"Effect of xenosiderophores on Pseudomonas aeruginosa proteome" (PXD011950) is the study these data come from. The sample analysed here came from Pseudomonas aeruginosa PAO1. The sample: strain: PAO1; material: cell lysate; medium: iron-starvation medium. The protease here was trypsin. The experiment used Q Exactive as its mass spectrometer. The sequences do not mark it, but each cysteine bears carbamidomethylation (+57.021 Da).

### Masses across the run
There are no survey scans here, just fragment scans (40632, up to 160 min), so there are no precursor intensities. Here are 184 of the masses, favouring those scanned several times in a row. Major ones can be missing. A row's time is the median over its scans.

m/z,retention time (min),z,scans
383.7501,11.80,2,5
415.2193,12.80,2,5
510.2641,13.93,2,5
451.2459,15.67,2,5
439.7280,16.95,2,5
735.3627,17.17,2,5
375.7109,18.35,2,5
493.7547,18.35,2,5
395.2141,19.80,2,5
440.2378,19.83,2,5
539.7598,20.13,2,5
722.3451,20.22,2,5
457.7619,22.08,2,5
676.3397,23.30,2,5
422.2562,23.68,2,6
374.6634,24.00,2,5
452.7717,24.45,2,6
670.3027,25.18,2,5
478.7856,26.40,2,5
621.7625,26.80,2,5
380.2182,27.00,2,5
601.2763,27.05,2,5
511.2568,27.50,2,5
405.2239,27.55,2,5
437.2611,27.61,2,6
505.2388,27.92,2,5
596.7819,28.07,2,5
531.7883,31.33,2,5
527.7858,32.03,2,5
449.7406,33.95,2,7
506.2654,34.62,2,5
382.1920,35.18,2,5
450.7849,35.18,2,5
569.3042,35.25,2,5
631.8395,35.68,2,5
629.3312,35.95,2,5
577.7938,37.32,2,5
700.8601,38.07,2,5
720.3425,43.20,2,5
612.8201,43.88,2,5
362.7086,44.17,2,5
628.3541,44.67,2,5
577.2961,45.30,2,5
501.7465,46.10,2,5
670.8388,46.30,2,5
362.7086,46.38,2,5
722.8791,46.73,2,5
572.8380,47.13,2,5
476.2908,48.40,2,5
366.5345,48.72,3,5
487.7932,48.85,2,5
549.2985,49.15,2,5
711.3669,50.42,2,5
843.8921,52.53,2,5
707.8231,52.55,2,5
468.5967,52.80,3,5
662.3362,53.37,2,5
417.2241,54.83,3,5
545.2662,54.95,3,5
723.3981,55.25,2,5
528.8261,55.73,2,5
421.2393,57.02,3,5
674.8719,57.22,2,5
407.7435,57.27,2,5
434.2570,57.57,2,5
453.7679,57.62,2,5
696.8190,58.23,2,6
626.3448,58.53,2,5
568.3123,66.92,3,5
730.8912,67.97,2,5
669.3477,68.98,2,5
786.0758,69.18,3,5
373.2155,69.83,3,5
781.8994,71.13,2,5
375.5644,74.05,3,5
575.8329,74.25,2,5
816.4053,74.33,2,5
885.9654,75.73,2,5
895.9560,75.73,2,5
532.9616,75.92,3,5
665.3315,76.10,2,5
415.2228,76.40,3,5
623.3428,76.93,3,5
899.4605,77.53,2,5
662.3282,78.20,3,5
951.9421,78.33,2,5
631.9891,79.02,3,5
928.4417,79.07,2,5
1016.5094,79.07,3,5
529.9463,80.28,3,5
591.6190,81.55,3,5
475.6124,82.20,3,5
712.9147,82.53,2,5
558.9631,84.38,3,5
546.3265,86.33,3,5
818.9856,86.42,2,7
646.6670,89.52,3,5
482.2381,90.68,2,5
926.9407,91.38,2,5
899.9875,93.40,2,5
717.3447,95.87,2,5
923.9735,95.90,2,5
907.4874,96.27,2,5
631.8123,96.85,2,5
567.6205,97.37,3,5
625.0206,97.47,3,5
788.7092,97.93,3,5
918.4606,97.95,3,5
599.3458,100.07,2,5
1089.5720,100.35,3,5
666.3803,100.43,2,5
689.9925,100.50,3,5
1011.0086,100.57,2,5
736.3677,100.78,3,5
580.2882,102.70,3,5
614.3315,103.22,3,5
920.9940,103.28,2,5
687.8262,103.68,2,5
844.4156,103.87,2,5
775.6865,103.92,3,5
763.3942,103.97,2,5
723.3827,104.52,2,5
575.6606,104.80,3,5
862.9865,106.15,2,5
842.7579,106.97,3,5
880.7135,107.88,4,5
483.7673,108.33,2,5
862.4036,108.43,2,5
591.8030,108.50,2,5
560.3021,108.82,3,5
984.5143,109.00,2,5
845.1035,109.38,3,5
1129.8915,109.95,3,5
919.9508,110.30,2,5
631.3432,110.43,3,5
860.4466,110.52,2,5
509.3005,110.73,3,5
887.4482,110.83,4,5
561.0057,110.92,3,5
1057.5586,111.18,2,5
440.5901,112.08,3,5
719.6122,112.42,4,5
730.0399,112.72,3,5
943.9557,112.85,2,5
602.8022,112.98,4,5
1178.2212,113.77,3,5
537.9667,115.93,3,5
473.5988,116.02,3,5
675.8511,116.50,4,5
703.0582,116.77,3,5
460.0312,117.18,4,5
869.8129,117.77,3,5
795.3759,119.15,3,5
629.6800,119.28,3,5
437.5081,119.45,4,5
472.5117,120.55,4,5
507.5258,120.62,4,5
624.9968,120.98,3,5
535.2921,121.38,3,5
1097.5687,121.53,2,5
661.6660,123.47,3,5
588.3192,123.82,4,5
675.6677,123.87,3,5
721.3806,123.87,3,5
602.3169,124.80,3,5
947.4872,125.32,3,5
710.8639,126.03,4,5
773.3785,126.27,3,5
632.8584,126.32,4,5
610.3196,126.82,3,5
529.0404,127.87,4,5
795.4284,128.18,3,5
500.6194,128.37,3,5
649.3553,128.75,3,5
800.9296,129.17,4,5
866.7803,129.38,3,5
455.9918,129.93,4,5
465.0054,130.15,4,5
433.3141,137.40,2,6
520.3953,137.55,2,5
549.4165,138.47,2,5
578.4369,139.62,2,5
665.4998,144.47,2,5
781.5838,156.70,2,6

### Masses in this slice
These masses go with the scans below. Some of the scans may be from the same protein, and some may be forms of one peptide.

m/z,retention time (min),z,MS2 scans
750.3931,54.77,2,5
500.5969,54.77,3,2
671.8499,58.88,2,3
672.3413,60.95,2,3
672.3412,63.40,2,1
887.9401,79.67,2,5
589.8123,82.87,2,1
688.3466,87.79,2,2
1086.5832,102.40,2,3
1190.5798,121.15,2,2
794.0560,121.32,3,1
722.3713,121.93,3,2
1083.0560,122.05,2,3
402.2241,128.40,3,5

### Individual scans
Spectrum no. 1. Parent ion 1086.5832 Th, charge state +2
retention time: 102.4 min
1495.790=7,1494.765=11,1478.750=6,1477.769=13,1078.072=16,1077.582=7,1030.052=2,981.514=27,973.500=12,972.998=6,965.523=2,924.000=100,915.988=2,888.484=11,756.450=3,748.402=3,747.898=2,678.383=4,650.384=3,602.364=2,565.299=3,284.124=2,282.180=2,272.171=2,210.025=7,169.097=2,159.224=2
Best hit: LPDAPALPLACAPESIRQPR (good, 90%)
Source protein: Pyochelin synthetase PchE (pchE, G3XCV2)
Annotation: y_2 = 272.171, y_6 = 756.450, y_13 = 1494.765, y_13 2+ = 747.898, y_16 2+ = 888.484, y_17 2+ = 924.000, y_18 2+ = 981.514, y_19 2+ = 1030.052, b_6 = 565.299, b_7 = 678.383, y_8-NH3 = 965.523, y_13-NH3 = 1477.769, y_18-NH3 2+ = 972.998, a_7 = 650.384, parent-H2O 2+ = 1077.582, parent-NH3 2+ = 1078.072, int. AP = 169.097, int. PAL = 282.180, int. PDA = 284.124, y_13 2+ iso1 = 748.402, y_18-NH3 2+ iso1 = 973.500

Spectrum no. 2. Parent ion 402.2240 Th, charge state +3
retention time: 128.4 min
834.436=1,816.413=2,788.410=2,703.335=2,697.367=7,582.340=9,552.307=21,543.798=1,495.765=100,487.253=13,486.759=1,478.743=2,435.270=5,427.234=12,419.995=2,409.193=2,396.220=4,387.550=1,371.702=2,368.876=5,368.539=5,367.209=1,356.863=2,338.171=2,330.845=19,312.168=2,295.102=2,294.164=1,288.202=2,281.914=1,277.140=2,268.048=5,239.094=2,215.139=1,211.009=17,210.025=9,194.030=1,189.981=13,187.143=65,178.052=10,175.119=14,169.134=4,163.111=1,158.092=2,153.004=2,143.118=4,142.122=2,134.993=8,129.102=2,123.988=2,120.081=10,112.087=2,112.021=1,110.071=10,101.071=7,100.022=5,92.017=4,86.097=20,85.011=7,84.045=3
Best hit: TLHRDFFLR (firm, 99%)
Source protein: Pyochelin synthetase PchE (pchE, G3XCV2)
Annotation: y_1 = 175.119, y_2 = 288.202, y_3 = 435.270, y_4 = 582.340, y_5 = 697.367, y_6 2+ = 427.234, y_7 2+ = 495.765, y_7 3+ = 330.845, y_8 2+ = 552.307, y_8 3+ = 368.539, b_2 = 215.139, b_5 2+ = 312.168, y_1-NH3 = 158.092, y_7-H2O 2+ = 486.759, y_7-NH3 2+ = 487.253, y_8-NH3 2+ = 543.798, a_2 = 187.143, parent-H2O 3+ = 396.220, int. HR = 294.164, int. HRD = 409.193, immonium L/I = 86.097, immonium H = 110.071, immonium R-NH3 = 112.087, immonium F = 120.081, y_8 3+ iso1 = 368.876

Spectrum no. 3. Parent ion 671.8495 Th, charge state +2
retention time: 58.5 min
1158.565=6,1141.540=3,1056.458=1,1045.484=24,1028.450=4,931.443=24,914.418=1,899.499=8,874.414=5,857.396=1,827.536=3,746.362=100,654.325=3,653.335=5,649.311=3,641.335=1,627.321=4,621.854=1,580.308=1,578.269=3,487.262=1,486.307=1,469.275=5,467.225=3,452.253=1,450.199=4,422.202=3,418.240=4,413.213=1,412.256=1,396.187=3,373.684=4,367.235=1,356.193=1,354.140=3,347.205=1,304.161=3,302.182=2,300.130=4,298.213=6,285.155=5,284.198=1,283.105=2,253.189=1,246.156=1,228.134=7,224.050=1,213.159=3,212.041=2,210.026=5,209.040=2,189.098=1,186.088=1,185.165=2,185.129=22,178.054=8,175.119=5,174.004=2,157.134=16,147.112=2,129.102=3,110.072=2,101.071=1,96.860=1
Best hit: ALLNGQPACATAR (firm, 99%)
Source protein: Pyochelin synthetase PchE (pchE, G3XCV2)
Annotation: y_1 = 175.119, y_2 = 246.156, y_3 = 347.205, y_4 = 418.240, y_5 = 578.269, y_6 = 649.311, y_7 = 746.362, y_7 2+ = 373.684, y_8 = 874.414, y_9 = 931.443, y_10 = 1045.484, y_11 = 1158.565, b_2 = 185.129, b_3 = 298.213, b_4 = 412.256, b_5 = 469.275, y_8-NH3 = 857.396, y_9-NH3 = 914.418, y_10-NH3 = 1028.450, y_11-NH3 = 1141.540, y_12-H2O 2+ = 627.321, b_5-NH3 = 452.253, b_6-NH3 = 580.308, a_2 = 157.134, int. GQ = 186.088, int. LN = 228.134, int. LNG = 285.155, int. NGQ = 300.130, int. LNGQ = 413.213, immonium Q = 101.071

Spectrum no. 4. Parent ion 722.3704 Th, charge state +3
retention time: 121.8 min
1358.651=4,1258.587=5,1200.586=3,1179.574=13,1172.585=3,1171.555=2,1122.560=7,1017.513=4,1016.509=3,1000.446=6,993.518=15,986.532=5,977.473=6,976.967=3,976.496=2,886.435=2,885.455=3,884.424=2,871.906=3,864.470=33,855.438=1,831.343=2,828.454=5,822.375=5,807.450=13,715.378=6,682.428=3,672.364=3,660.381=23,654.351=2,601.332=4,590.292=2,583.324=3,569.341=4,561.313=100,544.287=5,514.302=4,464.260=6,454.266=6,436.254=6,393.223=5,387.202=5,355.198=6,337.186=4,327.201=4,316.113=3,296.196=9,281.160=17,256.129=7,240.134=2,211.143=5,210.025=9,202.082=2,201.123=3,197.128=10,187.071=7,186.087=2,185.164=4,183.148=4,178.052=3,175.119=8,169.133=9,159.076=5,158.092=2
Best hit: SAPVVFASNLGEEGFVPAAFR (firm, 99%)
Source protein: Pyochelin synthetase PchE (pchE, G3XCV2)
Annotation: y_1 = 175.119, y_3 = 393.223, y_4 = 464.260, y_5 = 561.313, y_5 2+ = 281.160, y_6 = 660.381, y_7 = 807.450, y_8 = 864.470, y_9 = 993.518, y_10 = 1122.560, y_11 = 1179.574, y_11 2+ = 590.292, b_2 = 159.076, b_3 = 256.129, b_4 = 355.198, b_5 = 454.266, b_6 = 601.332, b_7 = 672.364, b_10 = 986.532, b_12 = 1172.585, b_14 = 1358.651, y_1-NH3 = 158.092, y_5-NH3 = 544.287, b_4-H2O = 337.186, b_5-H2O = 436.254, b_6-H2O = 583.324, b_9-H2O = 855.438, a_4 = 327.201, int. PV-CO = 169.133, int. GE = 187.071, int. PV = 197.128, int. SN = 202.082, int. PAA = 240.134, int. PVV = 296.196, int. GEE = 316.113, int. PAAF = 387.202, int. PVVFA = 514.302

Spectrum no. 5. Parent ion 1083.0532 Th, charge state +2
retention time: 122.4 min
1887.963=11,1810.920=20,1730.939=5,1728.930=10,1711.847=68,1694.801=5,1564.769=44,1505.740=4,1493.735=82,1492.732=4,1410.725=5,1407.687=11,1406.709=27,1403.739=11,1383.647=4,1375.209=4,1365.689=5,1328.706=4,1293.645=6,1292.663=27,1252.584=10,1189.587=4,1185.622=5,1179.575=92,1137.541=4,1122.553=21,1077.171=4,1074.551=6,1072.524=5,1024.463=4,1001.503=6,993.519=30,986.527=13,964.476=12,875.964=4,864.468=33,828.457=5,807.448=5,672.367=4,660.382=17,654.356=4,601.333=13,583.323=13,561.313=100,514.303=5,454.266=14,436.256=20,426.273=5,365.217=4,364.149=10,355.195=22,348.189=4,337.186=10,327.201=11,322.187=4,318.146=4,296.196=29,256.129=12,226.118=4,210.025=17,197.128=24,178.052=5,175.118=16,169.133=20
Same neutral mass as scan 4, in a different charge state. Shared peaks include that scan's y_1, y_5, y_6, y_7, y_8, y_9, y_10 and y_11.
Best hit: SAPVVFASNLGEEGFVPAAFR (firm, 99%)
Source protein: Pyochelin synthetase PchE (pchE, G3XCV2)
Annotation: y_1 = 175.118, y_2 = 322.187, y_5 = 561.313, y_6 = 660.382, y_7 = 807.448, y_8 = 864.468, y_9 = 993.519, y_10 = 1122.553, y_11 = 1179.575, y_12 = 1292.663, y_13 = 1406.709, y_14 = 1493.735, y_15 = 1564.769, y_16 = 1711.847, y_17 = 1810.920, b_3 = 256.129, b_4 = 355.195, b_5 = 454.266, b_6 = 601.333, b_7 = 672.367, b_10 = 986.527, b_15 = 1505.740, y_16-NH3 = 1694.801, b_4-H2O = 337.186, b_5-H2O = 436.256, b_6-H2O = 583.323, b_7-H2O = 654.356, a_4 = 327.201, a_5 = 426.273, parent-NH3 2+ = 1074.551, int. PV-CO = 169.133, int. PV = 197.128, int. PVV = 296.196, int. PVVFA = 514.303

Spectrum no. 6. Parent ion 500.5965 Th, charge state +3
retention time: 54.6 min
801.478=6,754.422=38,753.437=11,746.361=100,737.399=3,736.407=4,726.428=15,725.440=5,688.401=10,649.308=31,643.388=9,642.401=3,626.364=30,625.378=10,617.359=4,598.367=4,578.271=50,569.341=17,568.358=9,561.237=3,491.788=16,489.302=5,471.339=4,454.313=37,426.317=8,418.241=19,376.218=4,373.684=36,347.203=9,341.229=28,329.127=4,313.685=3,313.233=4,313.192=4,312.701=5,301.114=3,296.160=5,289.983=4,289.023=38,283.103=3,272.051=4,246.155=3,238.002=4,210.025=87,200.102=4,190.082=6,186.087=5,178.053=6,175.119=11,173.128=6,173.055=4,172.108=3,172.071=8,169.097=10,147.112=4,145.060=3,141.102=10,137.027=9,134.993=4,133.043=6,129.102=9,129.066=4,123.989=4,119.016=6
Relative to scan 3, this peptide measures about 157.08 Da heavier. The peaks in common include scan 3's y_1, y_2, y_3, y_4, y_5, y_6, y_7 and y_7 2+. Shifted by that mass: scan 3's b_4 to 569.341 (b_5 here), b_5 to 626.364 (b_6 here).
Best hit: RALLN(+0.98)GQPACATAR (firm, 98%)
Source protein: Pyochelin synthetase PchE (pchE, G3XCV2)
Annotation: y_1 = 175.119, y_2 = 246.155, y_3 = 347.203, y_4 = 418.241, y_5 = 578.271, y_6 = 649.308, y_7 = 746.361, y_7 2+ = 373.684, b_3 = 341.229, b_4 = 454.313, b_5 = 569.341, b_6 = 626.364, b_6 2+ = 313.685, b_7 = 754.422, b_7-H2O = 736.407, b_7-NH3 = 737.399, a_3 = 313.233, a_4 = 426.317, a_6 = 598.367, a_7 = 726.428, int. PA-CO = 141.102, int. N(+0.98)G-CO = 145.060, int. PA = 169.097, int. N(+0.98)G = 173.055, int. GQ = 186.087, int. N(+0.98)GQ = 301.114, int. PAC = 329.127, immonium C(cam) = 133.043

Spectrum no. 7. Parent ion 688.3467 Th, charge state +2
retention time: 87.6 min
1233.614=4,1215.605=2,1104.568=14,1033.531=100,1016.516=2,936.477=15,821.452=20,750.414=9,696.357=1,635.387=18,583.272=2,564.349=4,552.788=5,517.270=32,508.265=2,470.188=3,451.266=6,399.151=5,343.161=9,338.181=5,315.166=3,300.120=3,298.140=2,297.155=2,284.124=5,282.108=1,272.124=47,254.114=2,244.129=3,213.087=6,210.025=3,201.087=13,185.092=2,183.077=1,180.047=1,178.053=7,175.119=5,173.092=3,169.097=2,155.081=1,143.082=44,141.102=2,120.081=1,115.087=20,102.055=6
Best hit: AAEAPDADALLYR (firm, 99%)
Source protein: Pyochelin synthetase PchE (pchE, G3XCV2)
Annotation: y_1 = 175.119, y_2 = 338.181, y_3 = 451.266, y_4 = 564.349, y_5 = 635.387, y_6 = 750.414, y_7 = 821.452, y_8 = 936.477, y_9 = 1033.531, y_9 2+ = 517.270, y_10 = 1104.568, y_10 2+ = 552.788, y_11 = 1233.614, b_2 = 143.082, b_3 = 272.124, b_4 = 343.161, y_9-H2O 2+ = 508.265, y_11-H2O = 1215.605, b_3-H2O = 254.114, a_2 = 115.087, a_3 = 244.129, a_4 = 315.166, int. AP-CO = 141.102, int. AP = 169.097, int. AE-CO = 173.092, int. AE-H2O = 183.077, int. PD-CO = 185.092, int. AE = 201.087, int. PD = 213.087, int. APD = 284.124, int. EAP = 298.140, int. PDAD = 399.151, int. PDADA = 470.188, int. PDADAL = 583.272, immonium E = 102.055

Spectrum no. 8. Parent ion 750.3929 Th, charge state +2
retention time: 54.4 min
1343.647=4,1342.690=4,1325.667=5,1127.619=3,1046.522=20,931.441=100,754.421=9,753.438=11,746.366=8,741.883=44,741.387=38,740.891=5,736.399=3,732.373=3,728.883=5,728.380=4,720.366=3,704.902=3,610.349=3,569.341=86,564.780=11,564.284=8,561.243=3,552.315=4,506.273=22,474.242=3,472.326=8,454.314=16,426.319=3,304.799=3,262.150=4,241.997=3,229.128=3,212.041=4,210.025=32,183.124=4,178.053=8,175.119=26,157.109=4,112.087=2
Same neutral mass as scan 6, at another charge and at about the same time. Shared peaks include scan 6's b_4, b_5, b_7, y_1 and y_7.
Best hit: RALLN(+0.98)GQPACATAR (good, 85%)
Source protein: Pyochelin synthetase PchE (pchE, G3XCV2)
Annotation: y_1 = 175.119, y_7 = 746.366, y_9 = 931.441, b_4 = 454.314, b_5 = 569.341, b_7 = 754.421, b_13 = 1325.667, y_1-H2O = 157.109, y_2-NH3 = 229.128, y_5-NH3 = 561.243, b_5-NH3 = 552.315, a_4 = 426.319, parent-H2O 2+ = 741.387, parent-NH3 2+ = 741.883, immonium R-NH3 = 112.087

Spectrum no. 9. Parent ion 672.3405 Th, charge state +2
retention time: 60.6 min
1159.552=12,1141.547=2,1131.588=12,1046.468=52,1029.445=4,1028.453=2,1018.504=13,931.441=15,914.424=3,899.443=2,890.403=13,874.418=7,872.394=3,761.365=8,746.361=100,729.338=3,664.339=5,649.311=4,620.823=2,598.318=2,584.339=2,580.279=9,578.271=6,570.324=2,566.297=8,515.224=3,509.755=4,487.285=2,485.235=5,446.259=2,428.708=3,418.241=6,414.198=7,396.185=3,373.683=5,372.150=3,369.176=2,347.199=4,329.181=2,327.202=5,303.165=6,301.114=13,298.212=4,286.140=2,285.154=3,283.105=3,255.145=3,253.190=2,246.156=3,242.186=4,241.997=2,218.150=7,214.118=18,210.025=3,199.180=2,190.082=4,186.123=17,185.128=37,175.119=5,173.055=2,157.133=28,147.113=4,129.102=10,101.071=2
Compared with scan 3, this peptide measures about 0.98 Da heavier. Shared peaks include that scan's y_2, y_4, y_5, y_6, y_7, y_7 2+, y_8 and y_9. Moved by the same mass: scan 3's y_10 to 1046.468, y_11 to 1159.552.
Best hit: ALLN(+0.98)GQPACATAR (firm, 99%)
Source protein: Pyochelin synthetase PchE (pchE, G3XCV2)
Annotation: y_1 = 175.119, y_2 = 246.156, y_4 = 418.241, y_5 = 578.271, y_6 = 649.311, y_7 = 746.361, y_7 2+ = 373.683, y_8 = 874.418, y_9 = 931.441, y_10 = 1046.468, y_11 = 1159.552, y_11 2+ = 580.279, b_2 = 185.128, b_3 = 298.212, b_6 = 598.318, y_7-NH3 = 729.338, y_8-H2O 2+ = 428.708, y_10-H2O = 1028.453, y_10-NH3 = 1029.445, y_10-NH3 2+ = 515.224, y_11-H2O = 1141.547, a_2 = 157.133, a_6 = 570.324, int. N(+0.98)G = 173.055, int. LN(+0.98)G = 286.140, int. N(+0.98)GQ = 301.114, int. LN(+0.98)GQ = 414.198, immonium Q = 101.071

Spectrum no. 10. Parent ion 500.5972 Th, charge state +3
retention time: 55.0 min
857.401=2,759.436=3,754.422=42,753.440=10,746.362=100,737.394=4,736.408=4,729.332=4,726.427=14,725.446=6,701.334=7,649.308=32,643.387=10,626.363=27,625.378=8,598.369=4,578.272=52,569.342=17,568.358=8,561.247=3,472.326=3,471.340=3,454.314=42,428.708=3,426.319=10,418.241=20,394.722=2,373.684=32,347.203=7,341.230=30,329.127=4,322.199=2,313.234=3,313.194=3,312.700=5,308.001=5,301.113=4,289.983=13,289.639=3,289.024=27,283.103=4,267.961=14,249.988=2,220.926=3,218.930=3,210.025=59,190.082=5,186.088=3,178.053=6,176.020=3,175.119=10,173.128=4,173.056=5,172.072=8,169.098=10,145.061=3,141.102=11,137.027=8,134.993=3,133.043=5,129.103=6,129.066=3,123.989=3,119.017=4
Same neutral mass as scan 8, at another charge. The peaks in common include that scan's b_4, b_5, b_7, y_1 and y_7.
Best hit: RALLN(+0.98)GQPACATAR (good, 95%)
Source protein: Pyochelin synthetase PchE (pchE, G3XCV2)
Annotation: y_1 = 175.119, y_3 = 347.203, y_4 = 418.241, y_5 = 578.272, y_5 2+ = 289.639, y_6 = 649.308, y_7 = 746.362, y_7 2+ = 373.684, b_3 = 341.230, b_4 = 454.314, b_5 = 569.342, b_6 = 626.363, b_7 = 754.422, y_5-NH3 = 561.247, y_7-NH3 = 729.332, y_8-NH3 = 857.401, y_8-H2O 2+ = 428.708, b_7-H2O = 736.408, b_7-NH3 = 737.394, a_3 = 313.234, a_4 = 426.319, a_6 = 598.369, a_7 = 726.427, int. PA-CO = 141.102, int. N(+0.98)G-CO = 145.061, int. PA = 169.098, int. N(+0.98)G = 173.056, int. GQ = 186.088, int. N(+0.98)GQ = 301.113, int. PAC = 329.127, immonium C(cam) = 133.043

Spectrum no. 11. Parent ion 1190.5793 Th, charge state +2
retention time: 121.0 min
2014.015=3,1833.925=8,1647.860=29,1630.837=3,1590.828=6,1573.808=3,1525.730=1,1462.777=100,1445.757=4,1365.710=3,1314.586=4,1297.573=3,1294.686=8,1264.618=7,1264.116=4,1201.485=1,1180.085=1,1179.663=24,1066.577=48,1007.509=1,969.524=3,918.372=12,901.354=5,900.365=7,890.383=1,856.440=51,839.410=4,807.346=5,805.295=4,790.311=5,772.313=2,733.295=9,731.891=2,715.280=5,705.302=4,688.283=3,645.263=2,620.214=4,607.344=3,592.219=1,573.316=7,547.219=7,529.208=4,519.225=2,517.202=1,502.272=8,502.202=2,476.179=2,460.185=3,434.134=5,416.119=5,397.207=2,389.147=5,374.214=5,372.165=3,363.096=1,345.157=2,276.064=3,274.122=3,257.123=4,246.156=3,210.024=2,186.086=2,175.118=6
Best hit: LCDSAWGQPADLPLPWAQQAR (firm, 99%)
Source protein: Pyochelin synthetase PchE (pchE, G3XCV2)
Annotation: y_1 = 175.118, y_2 = 246.156, y_3 = 374.214, y_4 = 502.272, y_5 = 573.316, y_7 = 856.440, y_8 = 969.524, y_9 = 1066.577, y_10 = 1179.663, y_11 = 1294.686, y_12 = 1365.710, y_13 = 1462.777, y_13 2+ = 731.891, y_14 = 1590.828, y_15 = 1647.860, y_16 = 1833.925, b_2 = 274.122, b_3 = 389.147, b_4 = 476.179, b_5 = 547.219, b_6 = 733.295, b_7 = 790.311, b_8 = 918.372, b_11 = 1201.485, b_12 = 1314.586, y_7-NH3 = 839.410, y_13-NH3 = 1445.757, y_14-NH3 = 1573.808, y_15-NH3 = 1630.837, b_5-H2O = 529.208, b_6-H2O = 715.280, b_7-H2O = 772.313, b_8-H2O = 900.365, b_8-NH3 = 901.354, a_5 = 519.225, a_6 = 705.302, a_8 = 890.383, int. GQ = 186.086, int. QQ = 257.123, int. CD = 276.064, int. SAW = 345.157, int. CDS = 363.096, int. WGQ = 372.165, int. PADL = 397.207, int. CDSA = 434.134, int. DSAW = 460.185, int. PADLPL = 607.344

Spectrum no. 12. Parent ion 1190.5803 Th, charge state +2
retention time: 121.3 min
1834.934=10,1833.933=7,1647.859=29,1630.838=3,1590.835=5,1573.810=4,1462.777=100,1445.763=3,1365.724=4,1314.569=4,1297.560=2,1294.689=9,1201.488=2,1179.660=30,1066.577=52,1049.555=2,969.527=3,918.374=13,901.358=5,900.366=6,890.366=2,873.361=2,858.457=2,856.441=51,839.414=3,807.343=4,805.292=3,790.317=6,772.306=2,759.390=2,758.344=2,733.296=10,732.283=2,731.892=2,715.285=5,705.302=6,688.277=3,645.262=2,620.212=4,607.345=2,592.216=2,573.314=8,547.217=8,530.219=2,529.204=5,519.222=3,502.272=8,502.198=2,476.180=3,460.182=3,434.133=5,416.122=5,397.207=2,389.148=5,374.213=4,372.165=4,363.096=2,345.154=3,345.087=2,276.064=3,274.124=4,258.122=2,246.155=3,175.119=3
Same precursor as scan 11 and at about the same time. Shared peaks include scan 11's y_10, y_11, y_12, y_13, y_13 2+, y_14, y_15 and y_16.
Best hit: LCDSAWGQPADLPLPWAQQAR (firm, 99%)
Source protein: Pyochelin synthetase PchE (pchE, G3XCV2)
Annotation: y_1 = 175.119, y_2 = 246.155, y_3 = 374.213, y_4 = 502.272, y_5 = 573.314, y_6 = 759.390, y_7 = 856.441, y_8 = 969.527, y_9 = 1066.577, y_10 = 1179.660, y_11 = 1294.689, y_12 = 1365.724, y_13 = 1462.777, y_13 2+ = 731.892, y_14 = 1590.835, y_15 = 1647.859, y_16 = 1833.933, b_2 = 274.124, b_3 = 389.148, b_4 = 476.180, b_5 = 547.217, b_6 = 733.296, b_7 = 790.317, b_8 = 918.374, b_11 = 1201.488, b_12 = 1314.569, y_7-NH3 = 839.414, y_9-NH3 = 1049.555, y_13-NH3 = 1445.763, y_14-NH3 = 1573.810, y_15-NH3 = 1630.838, b_5-H2O = 529.204, b_6-H2O = 715.285, b_7-H2O = 772.306, b_8-H2O = 900.366, b_12-NH3 = 1297.560, a_5 = 519.222, a_6 = 705.302, int. AW = 258.122, int. CD = 276.064, int. CDS-H2O = 345.087, int. SAW = 345.154, int. CDS = 363.096, int. WGQ = 372.165, int. PADL = 397.207, int. CDSA = 434.133, int. DSAW = 460.182, int. PADLPL = 607.345, y_16 iso1 = 1834.934

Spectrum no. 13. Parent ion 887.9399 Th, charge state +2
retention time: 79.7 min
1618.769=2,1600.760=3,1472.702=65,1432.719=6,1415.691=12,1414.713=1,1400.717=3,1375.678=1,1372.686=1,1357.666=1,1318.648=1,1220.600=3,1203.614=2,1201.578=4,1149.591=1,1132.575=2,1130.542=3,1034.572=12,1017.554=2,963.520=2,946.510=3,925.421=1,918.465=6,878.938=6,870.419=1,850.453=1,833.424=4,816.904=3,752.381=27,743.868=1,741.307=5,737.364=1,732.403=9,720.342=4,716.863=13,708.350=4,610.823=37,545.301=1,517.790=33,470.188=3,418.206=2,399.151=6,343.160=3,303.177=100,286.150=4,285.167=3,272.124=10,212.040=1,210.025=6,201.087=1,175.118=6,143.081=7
Relative to scan 7, the neutral mass is about 399.19 Da heavier. Shared peaks include that scan's b_2, b_3, b_4 and y_1. Moved by the same mass: that scan's y_2 to 737.364 (y_5 here), y_3 to 850.453 (y_6 here), y_5 to 1034.572 (y_8 here), y_6 to 1149.591 (y_9 here), y_9 to 1432.719 (y_12 here).
Best hit: AAEAPDADALLYRDQR (firm, 99%)
Source protein: Pyochelin synthetase PchE (pchE, G3XCV2)
Annotation: y_1 = 175.118, y_2 = 303.177, y_3 = 418.206, y_5 = 737.364, y_6 = 850.453, y_8 = 1034.572, y_8 2+ = 517.790, y_9 = 1149.591, y_10 2+ = 610.823, y_12 = 1432.719, y_12 2+ = 716.863, y_13 2+ = 752.381, y_14 2+ = 816.904, b_2 = 143.081, b_3 = 272.124, b_4 = 343.160, b_8 = 741.307, b_10 = 925.421, b_12 = 1201.578, b_13 = 1357.666, b_14 = 1472.702, b_15 = 1600.760, y_2-H2O = 285.167, y_2-NH3 = 286.150, y_5-NH3 = 720.342, y_6-NH3 = 833.424, y_7-NH3 = 946.510, y_8-NH3 = 1017.554, y_9-NH3 = 1132.575, y_10-NH3 = 1203.614, y_11-NH3 = 1318.648, y_12-H2O = 1414.713, y_12-NH3 = 1415.691, y_12-NH3 2+ = 708.350, y_13-NH3 2+ = 743.868, parent-H2O 2+ = 878.938, int. AE = 201.087, int. PDAD = 399.151, int. PDADA = 470.188

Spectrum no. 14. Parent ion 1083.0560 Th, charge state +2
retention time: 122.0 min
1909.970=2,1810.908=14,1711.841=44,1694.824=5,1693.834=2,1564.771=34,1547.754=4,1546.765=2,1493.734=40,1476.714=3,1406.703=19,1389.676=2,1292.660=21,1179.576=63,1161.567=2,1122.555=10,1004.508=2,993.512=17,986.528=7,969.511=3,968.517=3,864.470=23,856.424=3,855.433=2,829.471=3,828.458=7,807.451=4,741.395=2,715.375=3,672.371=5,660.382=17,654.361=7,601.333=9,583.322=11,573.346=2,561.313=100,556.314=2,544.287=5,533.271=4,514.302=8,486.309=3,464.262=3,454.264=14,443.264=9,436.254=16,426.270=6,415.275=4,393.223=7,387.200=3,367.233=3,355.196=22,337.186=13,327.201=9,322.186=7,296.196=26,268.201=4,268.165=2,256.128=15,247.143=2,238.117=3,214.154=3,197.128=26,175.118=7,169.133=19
The same precursor as scan 5 and at about the same time. The peaks in common include that scan's y_10, y_11, y_12, y_13, y_14, y_15, y_16 and y_17.
Best hit: SAPVVFASNLGEEGFVPAAFR (firm, 99%)
Source protein: Pyochelin synthetase PchE (pchE, G3XCV2)
Annotation: y_1 = 175.118, y_2 = 322.186, y_3 = 393.223, y_4 = 464.262, y_5 = 561.313, y_6 = 660.382, y_7 = 807.451, y_8 = 864.470, y_9 = 993.512, y_10 = 1122.555, y_11 = 1179.576, y_12 = 1292.660, y_13 = 1406.703, y_14 = 1493.734, y_15 = 1564.771, y_16 = 1711.841, y_16 2+ = 856.424, y_17 = 1810.908, y_18 = 1909.970, b_3 = 256.128, b_4 = 355.196, b_5 = 454.264, b_6 = 601.333, b_7 = 672.371, b_10 = 986.528, y_5-NH3 = 544.287, y_11-H2O = 1161.567, y_13-NH3 = 1389.676, y_14-NH3 = 1476.714, y_15-H2O = 1546.765, y_15-NH3 = 1547.754, y_16-H2O = 1693.834, y_16-NH3 = 1694.824, b_3-H2O = 238.117, b_4-H2O = 337.186, b_5-H2O = 436.254, b_6-H2O = 583.322, b_7-H2O = 654.361, b_8-H2O = 741.395, b_9-H2O = 855.433, b_10-H2O = 968.517, a_4 = 327.201, a_5 = 426.270, int. PV-CO = 169.133, int. PV = 197.128, int. VF = 247.143, int. APV = 268.165, int. PVV = 296.196, int. APVV = 367.233, int. PAAF = 387.200, int. PVVF = 443.264, int. PVVFA = 514.302

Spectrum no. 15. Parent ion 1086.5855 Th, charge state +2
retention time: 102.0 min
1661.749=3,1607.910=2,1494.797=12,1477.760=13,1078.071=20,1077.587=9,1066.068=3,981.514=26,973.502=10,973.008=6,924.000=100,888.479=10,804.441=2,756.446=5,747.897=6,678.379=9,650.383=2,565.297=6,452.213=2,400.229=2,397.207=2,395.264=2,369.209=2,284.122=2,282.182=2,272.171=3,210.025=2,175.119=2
Same precursor as scan 1 and at about the same time. The peaks in common include that scan's b_7, y_2, y_6, y_13, y_13 2+, y_16 2+, y_17 2+ and y_18 2+.
Best hit: LPDAPALPLACAPESIRQPR (good, 90%)
Source protein: Pyochelin synthetase PchE (pchE, G3XCV2)
Annotation: y_1 = 175.119, y_2 = 272.171, y_3 = 400.229, y_6 = 756.446, y_13 = 1494.797, y_13 2+ = 747.897, y_14 2+ = 804.441, y_16 2+ = 888.479, y_17 2+ = 924.000, y_18 2+ = 981.514, b_4 = 397.207, b_6 = 565.297, b_7 = 678.379, y_13-NH3 = 1477.760, y_18-NH3 2+ = 973.008, a_4 = 369.209, a_7 = 650.383, parent-H2O 2+ = 1077.587, parent-NH3 2+ = 1078.071, int. PAL = 282.182, int. PDA = 284.122, int. ALPL = 395.264, int. PDAPA = 452.213, y_18-NH3 2+ iso1 = 973.502

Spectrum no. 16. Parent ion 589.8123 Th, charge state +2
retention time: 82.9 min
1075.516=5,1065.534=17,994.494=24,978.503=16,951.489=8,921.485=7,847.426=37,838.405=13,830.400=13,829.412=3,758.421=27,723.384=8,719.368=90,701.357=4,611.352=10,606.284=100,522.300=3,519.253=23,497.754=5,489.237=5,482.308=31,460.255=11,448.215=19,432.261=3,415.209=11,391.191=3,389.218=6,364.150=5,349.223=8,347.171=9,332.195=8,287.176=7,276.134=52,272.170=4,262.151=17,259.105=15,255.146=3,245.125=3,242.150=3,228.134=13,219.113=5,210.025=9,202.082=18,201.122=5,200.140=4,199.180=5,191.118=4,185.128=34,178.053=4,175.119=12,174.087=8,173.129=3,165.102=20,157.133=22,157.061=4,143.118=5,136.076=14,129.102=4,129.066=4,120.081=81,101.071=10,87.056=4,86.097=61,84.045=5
Best hit: LAFQLSAGESR (firm, 99%)
Source protein: Pyochelin synthetase PchE (pchE, G3XCV2)
Annotation: y_1 = 175.119, y_2 = 262.151, y_3 = 391.191, y_4 = 448.215, y_5 = 519.253, y_6 = 606.284, y_7 = 719.368, y_8 = 847.426, y_9 = 994.494, y_9 2+ = 497.754, y_10 = 1065.534, b_2 = 185.128, b_3 = 332.195, b_4 = 460.255, y_2-NH3 = 245.125, y_7-H2O = 701.357, y_8-H2O = 829.412, y_8-NH3 = 830.400, y_8-H2O 2+ = 415.209, y_9-NH3 2+ = 489.237, a_2 = 157.133, a_4 = 432.261, int. AG = 129.066, int. LS-CO = 173.129, int. AF-CO = 191.118, int. LS = 201.122, int. AF = 219.113, int. QL = 242.150, int. FQ = 276.134, int. AFQ = 347.171, int. FQL = 389.218, immonium E-H2O = 84.045, immonium L/I = 86.097, immonium Q = 101.071, immonium F = 120.081
Looks chimeric with: NSGYFEPLPR (2+, m/z 590.29): b_2 = 202.082, b_3 = 259.105, y_2 = 272.170, y_4 = 482.308, y_5 = 611.352, y_6 = 758.421, y_7 = 921.485, y_8 = 978.503

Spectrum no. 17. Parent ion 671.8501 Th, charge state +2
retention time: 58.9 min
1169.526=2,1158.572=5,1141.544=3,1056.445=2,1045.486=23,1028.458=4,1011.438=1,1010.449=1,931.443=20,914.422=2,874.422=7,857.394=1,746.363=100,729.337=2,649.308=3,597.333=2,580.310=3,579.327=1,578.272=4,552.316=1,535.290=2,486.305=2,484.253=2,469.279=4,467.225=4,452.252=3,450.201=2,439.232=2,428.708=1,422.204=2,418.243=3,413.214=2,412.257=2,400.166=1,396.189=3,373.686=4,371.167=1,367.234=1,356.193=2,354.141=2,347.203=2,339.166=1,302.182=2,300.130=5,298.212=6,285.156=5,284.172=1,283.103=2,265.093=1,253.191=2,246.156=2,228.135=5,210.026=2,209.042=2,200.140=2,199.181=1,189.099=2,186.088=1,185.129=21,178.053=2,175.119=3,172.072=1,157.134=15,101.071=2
The same precursor as scan 3 and at about the same time. Recurring here: scan 3's y_5, y_6, y_7, y_7 2+, y_8, y_9, y_10 and y_11.
Best hit: ALLNGQPACATAR (firm, 99%)
Source protein: Pyochelin synthetase PchE (pchE, G3XCV2)
Annotation: y_1 = 175.119, y_2 = 246.156, y_3 = 347.203, y_4 = 418.243, y_5 = 578.272, y_6 = 649.308, y_7 = 746.363, y_7 2+ = 373.686, y_8 = 874.422, y_9 = 931.443, y_10 = 1045.486, y_11 = 1158.572, b_2 = 185.129, b_3 = 298.212, b_4 = 412.257, b_5 = 469.279, b_6 = 597.333, y_7-NH3 = 729.337, y_8-NH3 = 857.394, y_8-H2O 2+ = 428.708, y_9-NH3 = 914.422, y_10-NH3 = 1028.458, y_11-NH3 = 1141.544, b_5-NH3 = 452.252, b_6-H2O = 579.327, b_6-NH3 = 580.310, a_2 = 157.134, int. NG = 172.072, int. GQ = 186.088, int. LN-CO = 200.140, int. LN = 228.135, int. LNG = 285.156, int. NGQ = 300.130, int. PACA = 400.166, int. LNGQ = 413.214, immonium Q = 101.071

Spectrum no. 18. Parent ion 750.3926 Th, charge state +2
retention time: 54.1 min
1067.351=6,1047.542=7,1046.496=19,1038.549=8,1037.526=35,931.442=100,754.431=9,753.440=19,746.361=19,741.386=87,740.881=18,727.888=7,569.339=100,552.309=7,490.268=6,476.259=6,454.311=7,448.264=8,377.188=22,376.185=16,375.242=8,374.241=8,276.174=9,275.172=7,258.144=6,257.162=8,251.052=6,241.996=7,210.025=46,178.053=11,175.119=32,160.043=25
Same precursor as scan 8 and at about the same time. Recurring here: that scan's b_4, b_5, b_7, y_1, y_7 and y_9.
Best hit: RALLN(+0.98)GQPACATAR (tentative, 55%)
Source protein: Pyochelin synthetase PchE (pchE, G3XCV2), if the peptide is right
Annotation: y_1 = 175.119, y_7 = 746.361, y_9 = 931.442, b_4 = 454.311, b_5 = 569.339, b_7 = 754.431, b_5-NH3 = 552.309, parent-H2O 2+ = 741.386

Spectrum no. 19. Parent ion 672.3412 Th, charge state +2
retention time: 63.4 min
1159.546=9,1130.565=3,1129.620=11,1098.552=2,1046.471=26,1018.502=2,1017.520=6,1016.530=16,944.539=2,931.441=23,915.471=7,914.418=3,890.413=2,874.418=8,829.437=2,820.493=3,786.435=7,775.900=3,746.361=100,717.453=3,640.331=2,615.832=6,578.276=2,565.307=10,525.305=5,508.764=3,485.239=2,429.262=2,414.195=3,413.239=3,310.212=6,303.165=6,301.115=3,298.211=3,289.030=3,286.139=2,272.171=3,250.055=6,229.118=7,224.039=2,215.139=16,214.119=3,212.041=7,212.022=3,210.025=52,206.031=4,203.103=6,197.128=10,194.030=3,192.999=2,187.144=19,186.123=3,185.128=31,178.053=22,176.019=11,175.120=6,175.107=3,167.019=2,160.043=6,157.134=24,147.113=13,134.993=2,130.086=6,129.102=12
Same precursor as scan 9, but 3 min later. Shared peaks include scan 9's b_3, y_1, y_5, y_7, y_8, y_9, y_10 and y_11.
Best hit: ALLN(+0.98)GQPACATAR (firm, 99%)
Source protein: Pyochelin synthetase PchE (pchE, G3XCV2)
Annotation: y_1 = 175.120, y_5 = 578.276, y_7 = 746.361, y_8 = 874.418, y_9 = 931.441, y_10 = 1046.471, y_11 = 1159.546, b_2 = 185.128, b_3 = 298.211, b_4 = 413.239, y_9-NH3 = 914.418, a_2 = 157.134, int. LN(+0.98) = 229.118, int. LN(+0.98)G = 286.139, int. N(+0.98)GQ = 301.115, int. LN(+0.98)GQ = 414.195

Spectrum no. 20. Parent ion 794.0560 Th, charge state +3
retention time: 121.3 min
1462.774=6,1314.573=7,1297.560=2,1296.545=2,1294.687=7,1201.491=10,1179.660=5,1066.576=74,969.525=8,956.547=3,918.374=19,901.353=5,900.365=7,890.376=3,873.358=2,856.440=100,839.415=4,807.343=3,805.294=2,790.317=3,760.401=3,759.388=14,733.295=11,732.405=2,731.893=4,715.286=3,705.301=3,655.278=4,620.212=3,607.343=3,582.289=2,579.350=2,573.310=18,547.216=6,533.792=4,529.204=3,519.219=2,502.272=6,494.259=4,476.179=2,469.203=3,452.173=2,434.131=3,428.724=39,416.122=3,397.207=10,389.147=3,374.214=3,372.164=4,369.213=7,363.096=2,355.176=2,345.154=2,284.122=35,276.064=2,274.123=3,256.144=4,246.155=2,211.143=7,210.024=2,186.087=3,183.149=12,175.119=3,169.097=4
Same neutral mass as scan 12, in a different charge state and at about the same time. Recurring here: scan 12's y_6, y_7, y_8, y_9, y_10, y_11, y_13 and y_13 2+.
Best hit: LCDSAWGQPADLPLPWAQQAR (firm, 99%)
Source protein: Pyochelin synthetase PchE (pchE, G3XCV2)
Annotation: y_1 = 175.119, y_2 = 246.155, y_3 = 374.214, y_4 = 502.272, y_5 = 573.310, y_6 = 759.388, y_7 = 856.440, y_7 2+ = 428.724, y_8 = 969.525, y_9 = 1066.576, y_9 2+ = 533.792, y_10 = 1179.660, y_11 = 1294.687, y_13 = 1462.774, y_13 2+ = 731.893, b_2 = 274.123, b_3 = 389.147, b_4 = 476.179, b_5 = 547.216, b_6 = 733.295, b_7 = 790.317, b_8 = 918.374, b_11 = 1201.491, b_12 = 1314.573, y_7-NH3 = 839.415, b_5-H2O = 529.204, b_6-H2O = 715.286, b_8-H2O = 900.365, b_8-NH3 = 901.353, a_5 = 519.219, a_6 = 705.301, a_8 = 890.376, int. PA = 169.097, int. LP-CO = 183.149, int. GQ = 186.087, int. LP = 211.143, int. CD = 276.064, int. PAD = 284.122, int. SAW = 345.154, int. PWA = 355.176, int. CDS = 363.096, int. WGQ = 372.164, int. PADL = 397.207, int. CDSA = 434.131, int. PADLP = 494.259, int. PADLPL = 607.343

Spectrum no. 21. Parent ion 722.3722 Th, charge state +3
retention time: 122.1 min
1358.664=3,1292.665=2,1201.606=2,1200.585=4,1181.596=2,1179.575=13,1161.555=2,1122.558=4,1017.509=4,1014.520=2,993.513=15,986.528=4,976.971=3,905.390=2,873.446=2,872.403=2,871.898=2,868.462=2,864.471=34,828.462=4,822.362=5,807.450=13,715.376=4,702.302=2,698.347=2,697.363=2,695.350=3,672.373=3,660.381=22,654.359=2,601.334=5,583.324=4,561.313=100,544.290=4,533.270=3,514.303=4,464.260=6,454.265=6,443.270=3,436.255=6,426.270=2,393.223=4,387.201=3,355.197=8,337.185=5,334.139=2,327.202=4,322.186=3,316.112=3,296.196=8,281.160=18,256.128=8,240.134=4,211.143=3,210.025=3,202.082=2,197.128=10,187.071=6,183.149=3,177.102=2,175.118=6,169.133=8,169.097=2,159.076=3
The same neutral mass as scan 14, in a different charge state and at about the same time. The peaks in common include scan 14's y_5, y_6, y_7, y_8, y_9, y_10, y_11 and y_12.
Best hit: SAPVVFASNLGEEGFVPAAFR (firm, 99%)
Source protein: Pyochelin synthetase PchE (pchE, G3XCV2)
Annotation: y_1 = 175.118, y_2 = 322.186, y_3 = 393.223, y_4 = 464.260, y_5 = 561.313, y_5 2+ = 281.160, y_6 = 660.381, y_7 = 807.450, y_8 = 864.471, y_9 = 993.513, y_10 = 1122.558, y_11 = 1179.575, y_12 = 1292.665, b_2 = 159.076, b_3 = 256.128, b_4 = 355.197, b_5 = 454.265, b_6 = 601.334, b_7 = 672.373, b_9 = 873.446, b_10 = 986.528, b_14 = 1358.664, y_5-NH3 = 544.290, y_11-H2O = 1161.555, b_4-H2O = 337.185, b_5-H2O = 436.255, b_6-H2O = 583.324, b_7-H2O = 654.359, a_4 = 327.202, a_5 = 426.270, int. AP = 169.097, int. PV-CO = 169.133, int. GE = 187.071, int. PV = 197.128, int. SN = 202.082, int. PAA = 240.134, int. PVV = 296.196, int. GEE = 316.112, int. EGF = 334.139, int. PAAF = 387.201, int. PVVFA = 514.303

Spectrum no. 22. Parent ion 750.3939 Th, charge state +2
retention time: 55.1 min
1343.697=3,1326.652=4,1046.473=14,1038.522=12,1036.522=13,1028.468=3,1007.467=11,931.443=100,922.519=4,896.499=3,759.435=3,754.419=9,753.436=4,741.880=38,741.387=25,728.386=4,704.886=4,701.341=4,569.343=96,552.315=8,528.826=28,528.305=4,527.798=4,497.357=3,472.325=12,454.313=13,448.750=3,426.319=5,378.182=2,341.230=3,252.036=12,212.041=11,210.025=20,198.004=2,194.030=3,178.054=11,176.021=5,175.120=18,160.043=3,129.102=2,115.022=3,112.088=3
Same precursor as scan 8. The peaks in common include that scan's b_4, b_5, b_7, y_1 and y_9.
Best hit: RALLN(+0.98)GQPACATAR (firm, 99%)
Source protein: Pyochelin synthetase PchE (pchE, G3XCV2)
Annotation: y_1 = 175.120, y_9 = 931.443, y_10 = 1046.473, b_3 = 341.230, b_4 = 454.313, b_5 = 569.343, b_7 = 754.419, b_9 = 922.519, y_10-H2O = 1028.468, y_13-NH3 = 1326.652, b_5-NH3 = 552.315, a_4 = 426.319, parent-H2O 2+ = 741.387, parent-NH3 2+ = 741.880, immonium R-NH3 = 112.088

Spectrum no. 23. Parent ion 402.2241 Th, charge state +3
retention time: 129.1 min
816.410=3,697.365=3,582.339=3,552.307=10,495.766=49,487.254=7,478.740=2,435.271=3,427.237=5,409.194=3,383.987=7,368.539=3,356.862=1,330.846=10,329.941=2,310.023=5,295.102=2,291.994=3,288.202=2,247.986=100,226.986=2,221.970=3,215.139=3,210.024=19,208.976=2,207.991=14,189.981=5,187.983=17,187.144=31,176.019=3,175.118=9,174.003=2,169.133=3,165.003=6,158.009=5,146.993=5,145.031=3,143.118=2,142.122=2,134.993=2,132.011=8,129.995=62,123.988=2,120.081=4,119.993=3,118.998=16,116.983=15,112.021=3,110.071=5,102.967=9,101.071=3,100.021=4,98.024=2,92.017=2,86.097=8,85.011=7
The same precursor as scan 2. Shared peaks include that scan's y_3, y_4, y_5, y_6 2+, y_7 2+, y_7 3+, y_8 2+ and y_8 3+.
Best hit: TLHRDFFLR (firm, 99%)
Source protein: Pyochelin synthetase PchE (pchE, G3XCV2)
Annotation: y_1 = 175.118, y_2 = 288.202, y_3 = 435.271, y_4 = 582.339, y_5 = 697.365, y_6 2+ = 427.237, y_7 2+ = 495.766, y_7 3+ = 330.846, y_8 2+ = 552.307, y_8 3+ = 368.539, b_2 = 215.139, y_7-NH3 2+ = 487.254, a_2 = 187.144, int. HRD = 409.194, immonium L/I = 86.097, immonium H = 110.071, immonium F = 120.081

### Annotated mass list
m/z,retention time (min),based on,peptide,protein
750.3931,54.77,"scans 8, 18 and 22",RALLN(+0.98)GQPACATAR,pchE
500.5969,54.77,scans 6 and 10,RALLN(+0.98)GQPACATAR,pchE
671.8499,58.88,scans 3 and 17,ALLNGQPACATAR,pchE
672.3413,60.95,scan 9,ALLN(+0.98)GQPACATAR,pchE
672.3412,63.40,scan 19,ALLN(+0.98)GQPACATAR,pchE
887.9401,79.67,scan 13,AAEAPDADALLYRDQR,pchE
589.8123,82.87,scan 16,LAFQLSAGESR,pchE
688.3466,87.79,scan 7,AAEAPDADALLYR,pchE
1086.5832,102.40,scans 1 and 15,LPDAPALPLACAPESIRQPR,pchE
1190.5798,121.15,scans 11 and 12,LCDSAWGQPADLPLPWAQQAR,pchE
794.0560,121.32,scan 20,LCDSAWGQPADLPLPWAQQAR,pchE
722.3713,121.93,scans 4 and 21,SAPVVFASNLGEEGFVPAAFR,pchE
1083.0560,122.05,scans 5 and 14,SAPVVFASNLGEEGFVPAAFR,pchE
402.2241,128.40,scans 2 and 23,TLHRDFFLR,pchE

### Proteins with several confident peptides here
- Scans 1, 2, 3, 4, 5, 6, 7, 8, 9, 10, 11, 12, 13, 14, 15, 16, 17, 19, 20, 21, 22 and 23: 9 peptides of Pyochelin synthetase PchE (pchE, G3XCV2). These scans cover residues 298-317, 321-331, 441-461 and 520-579 of its 1438 residues. Scan 18 may belong here too.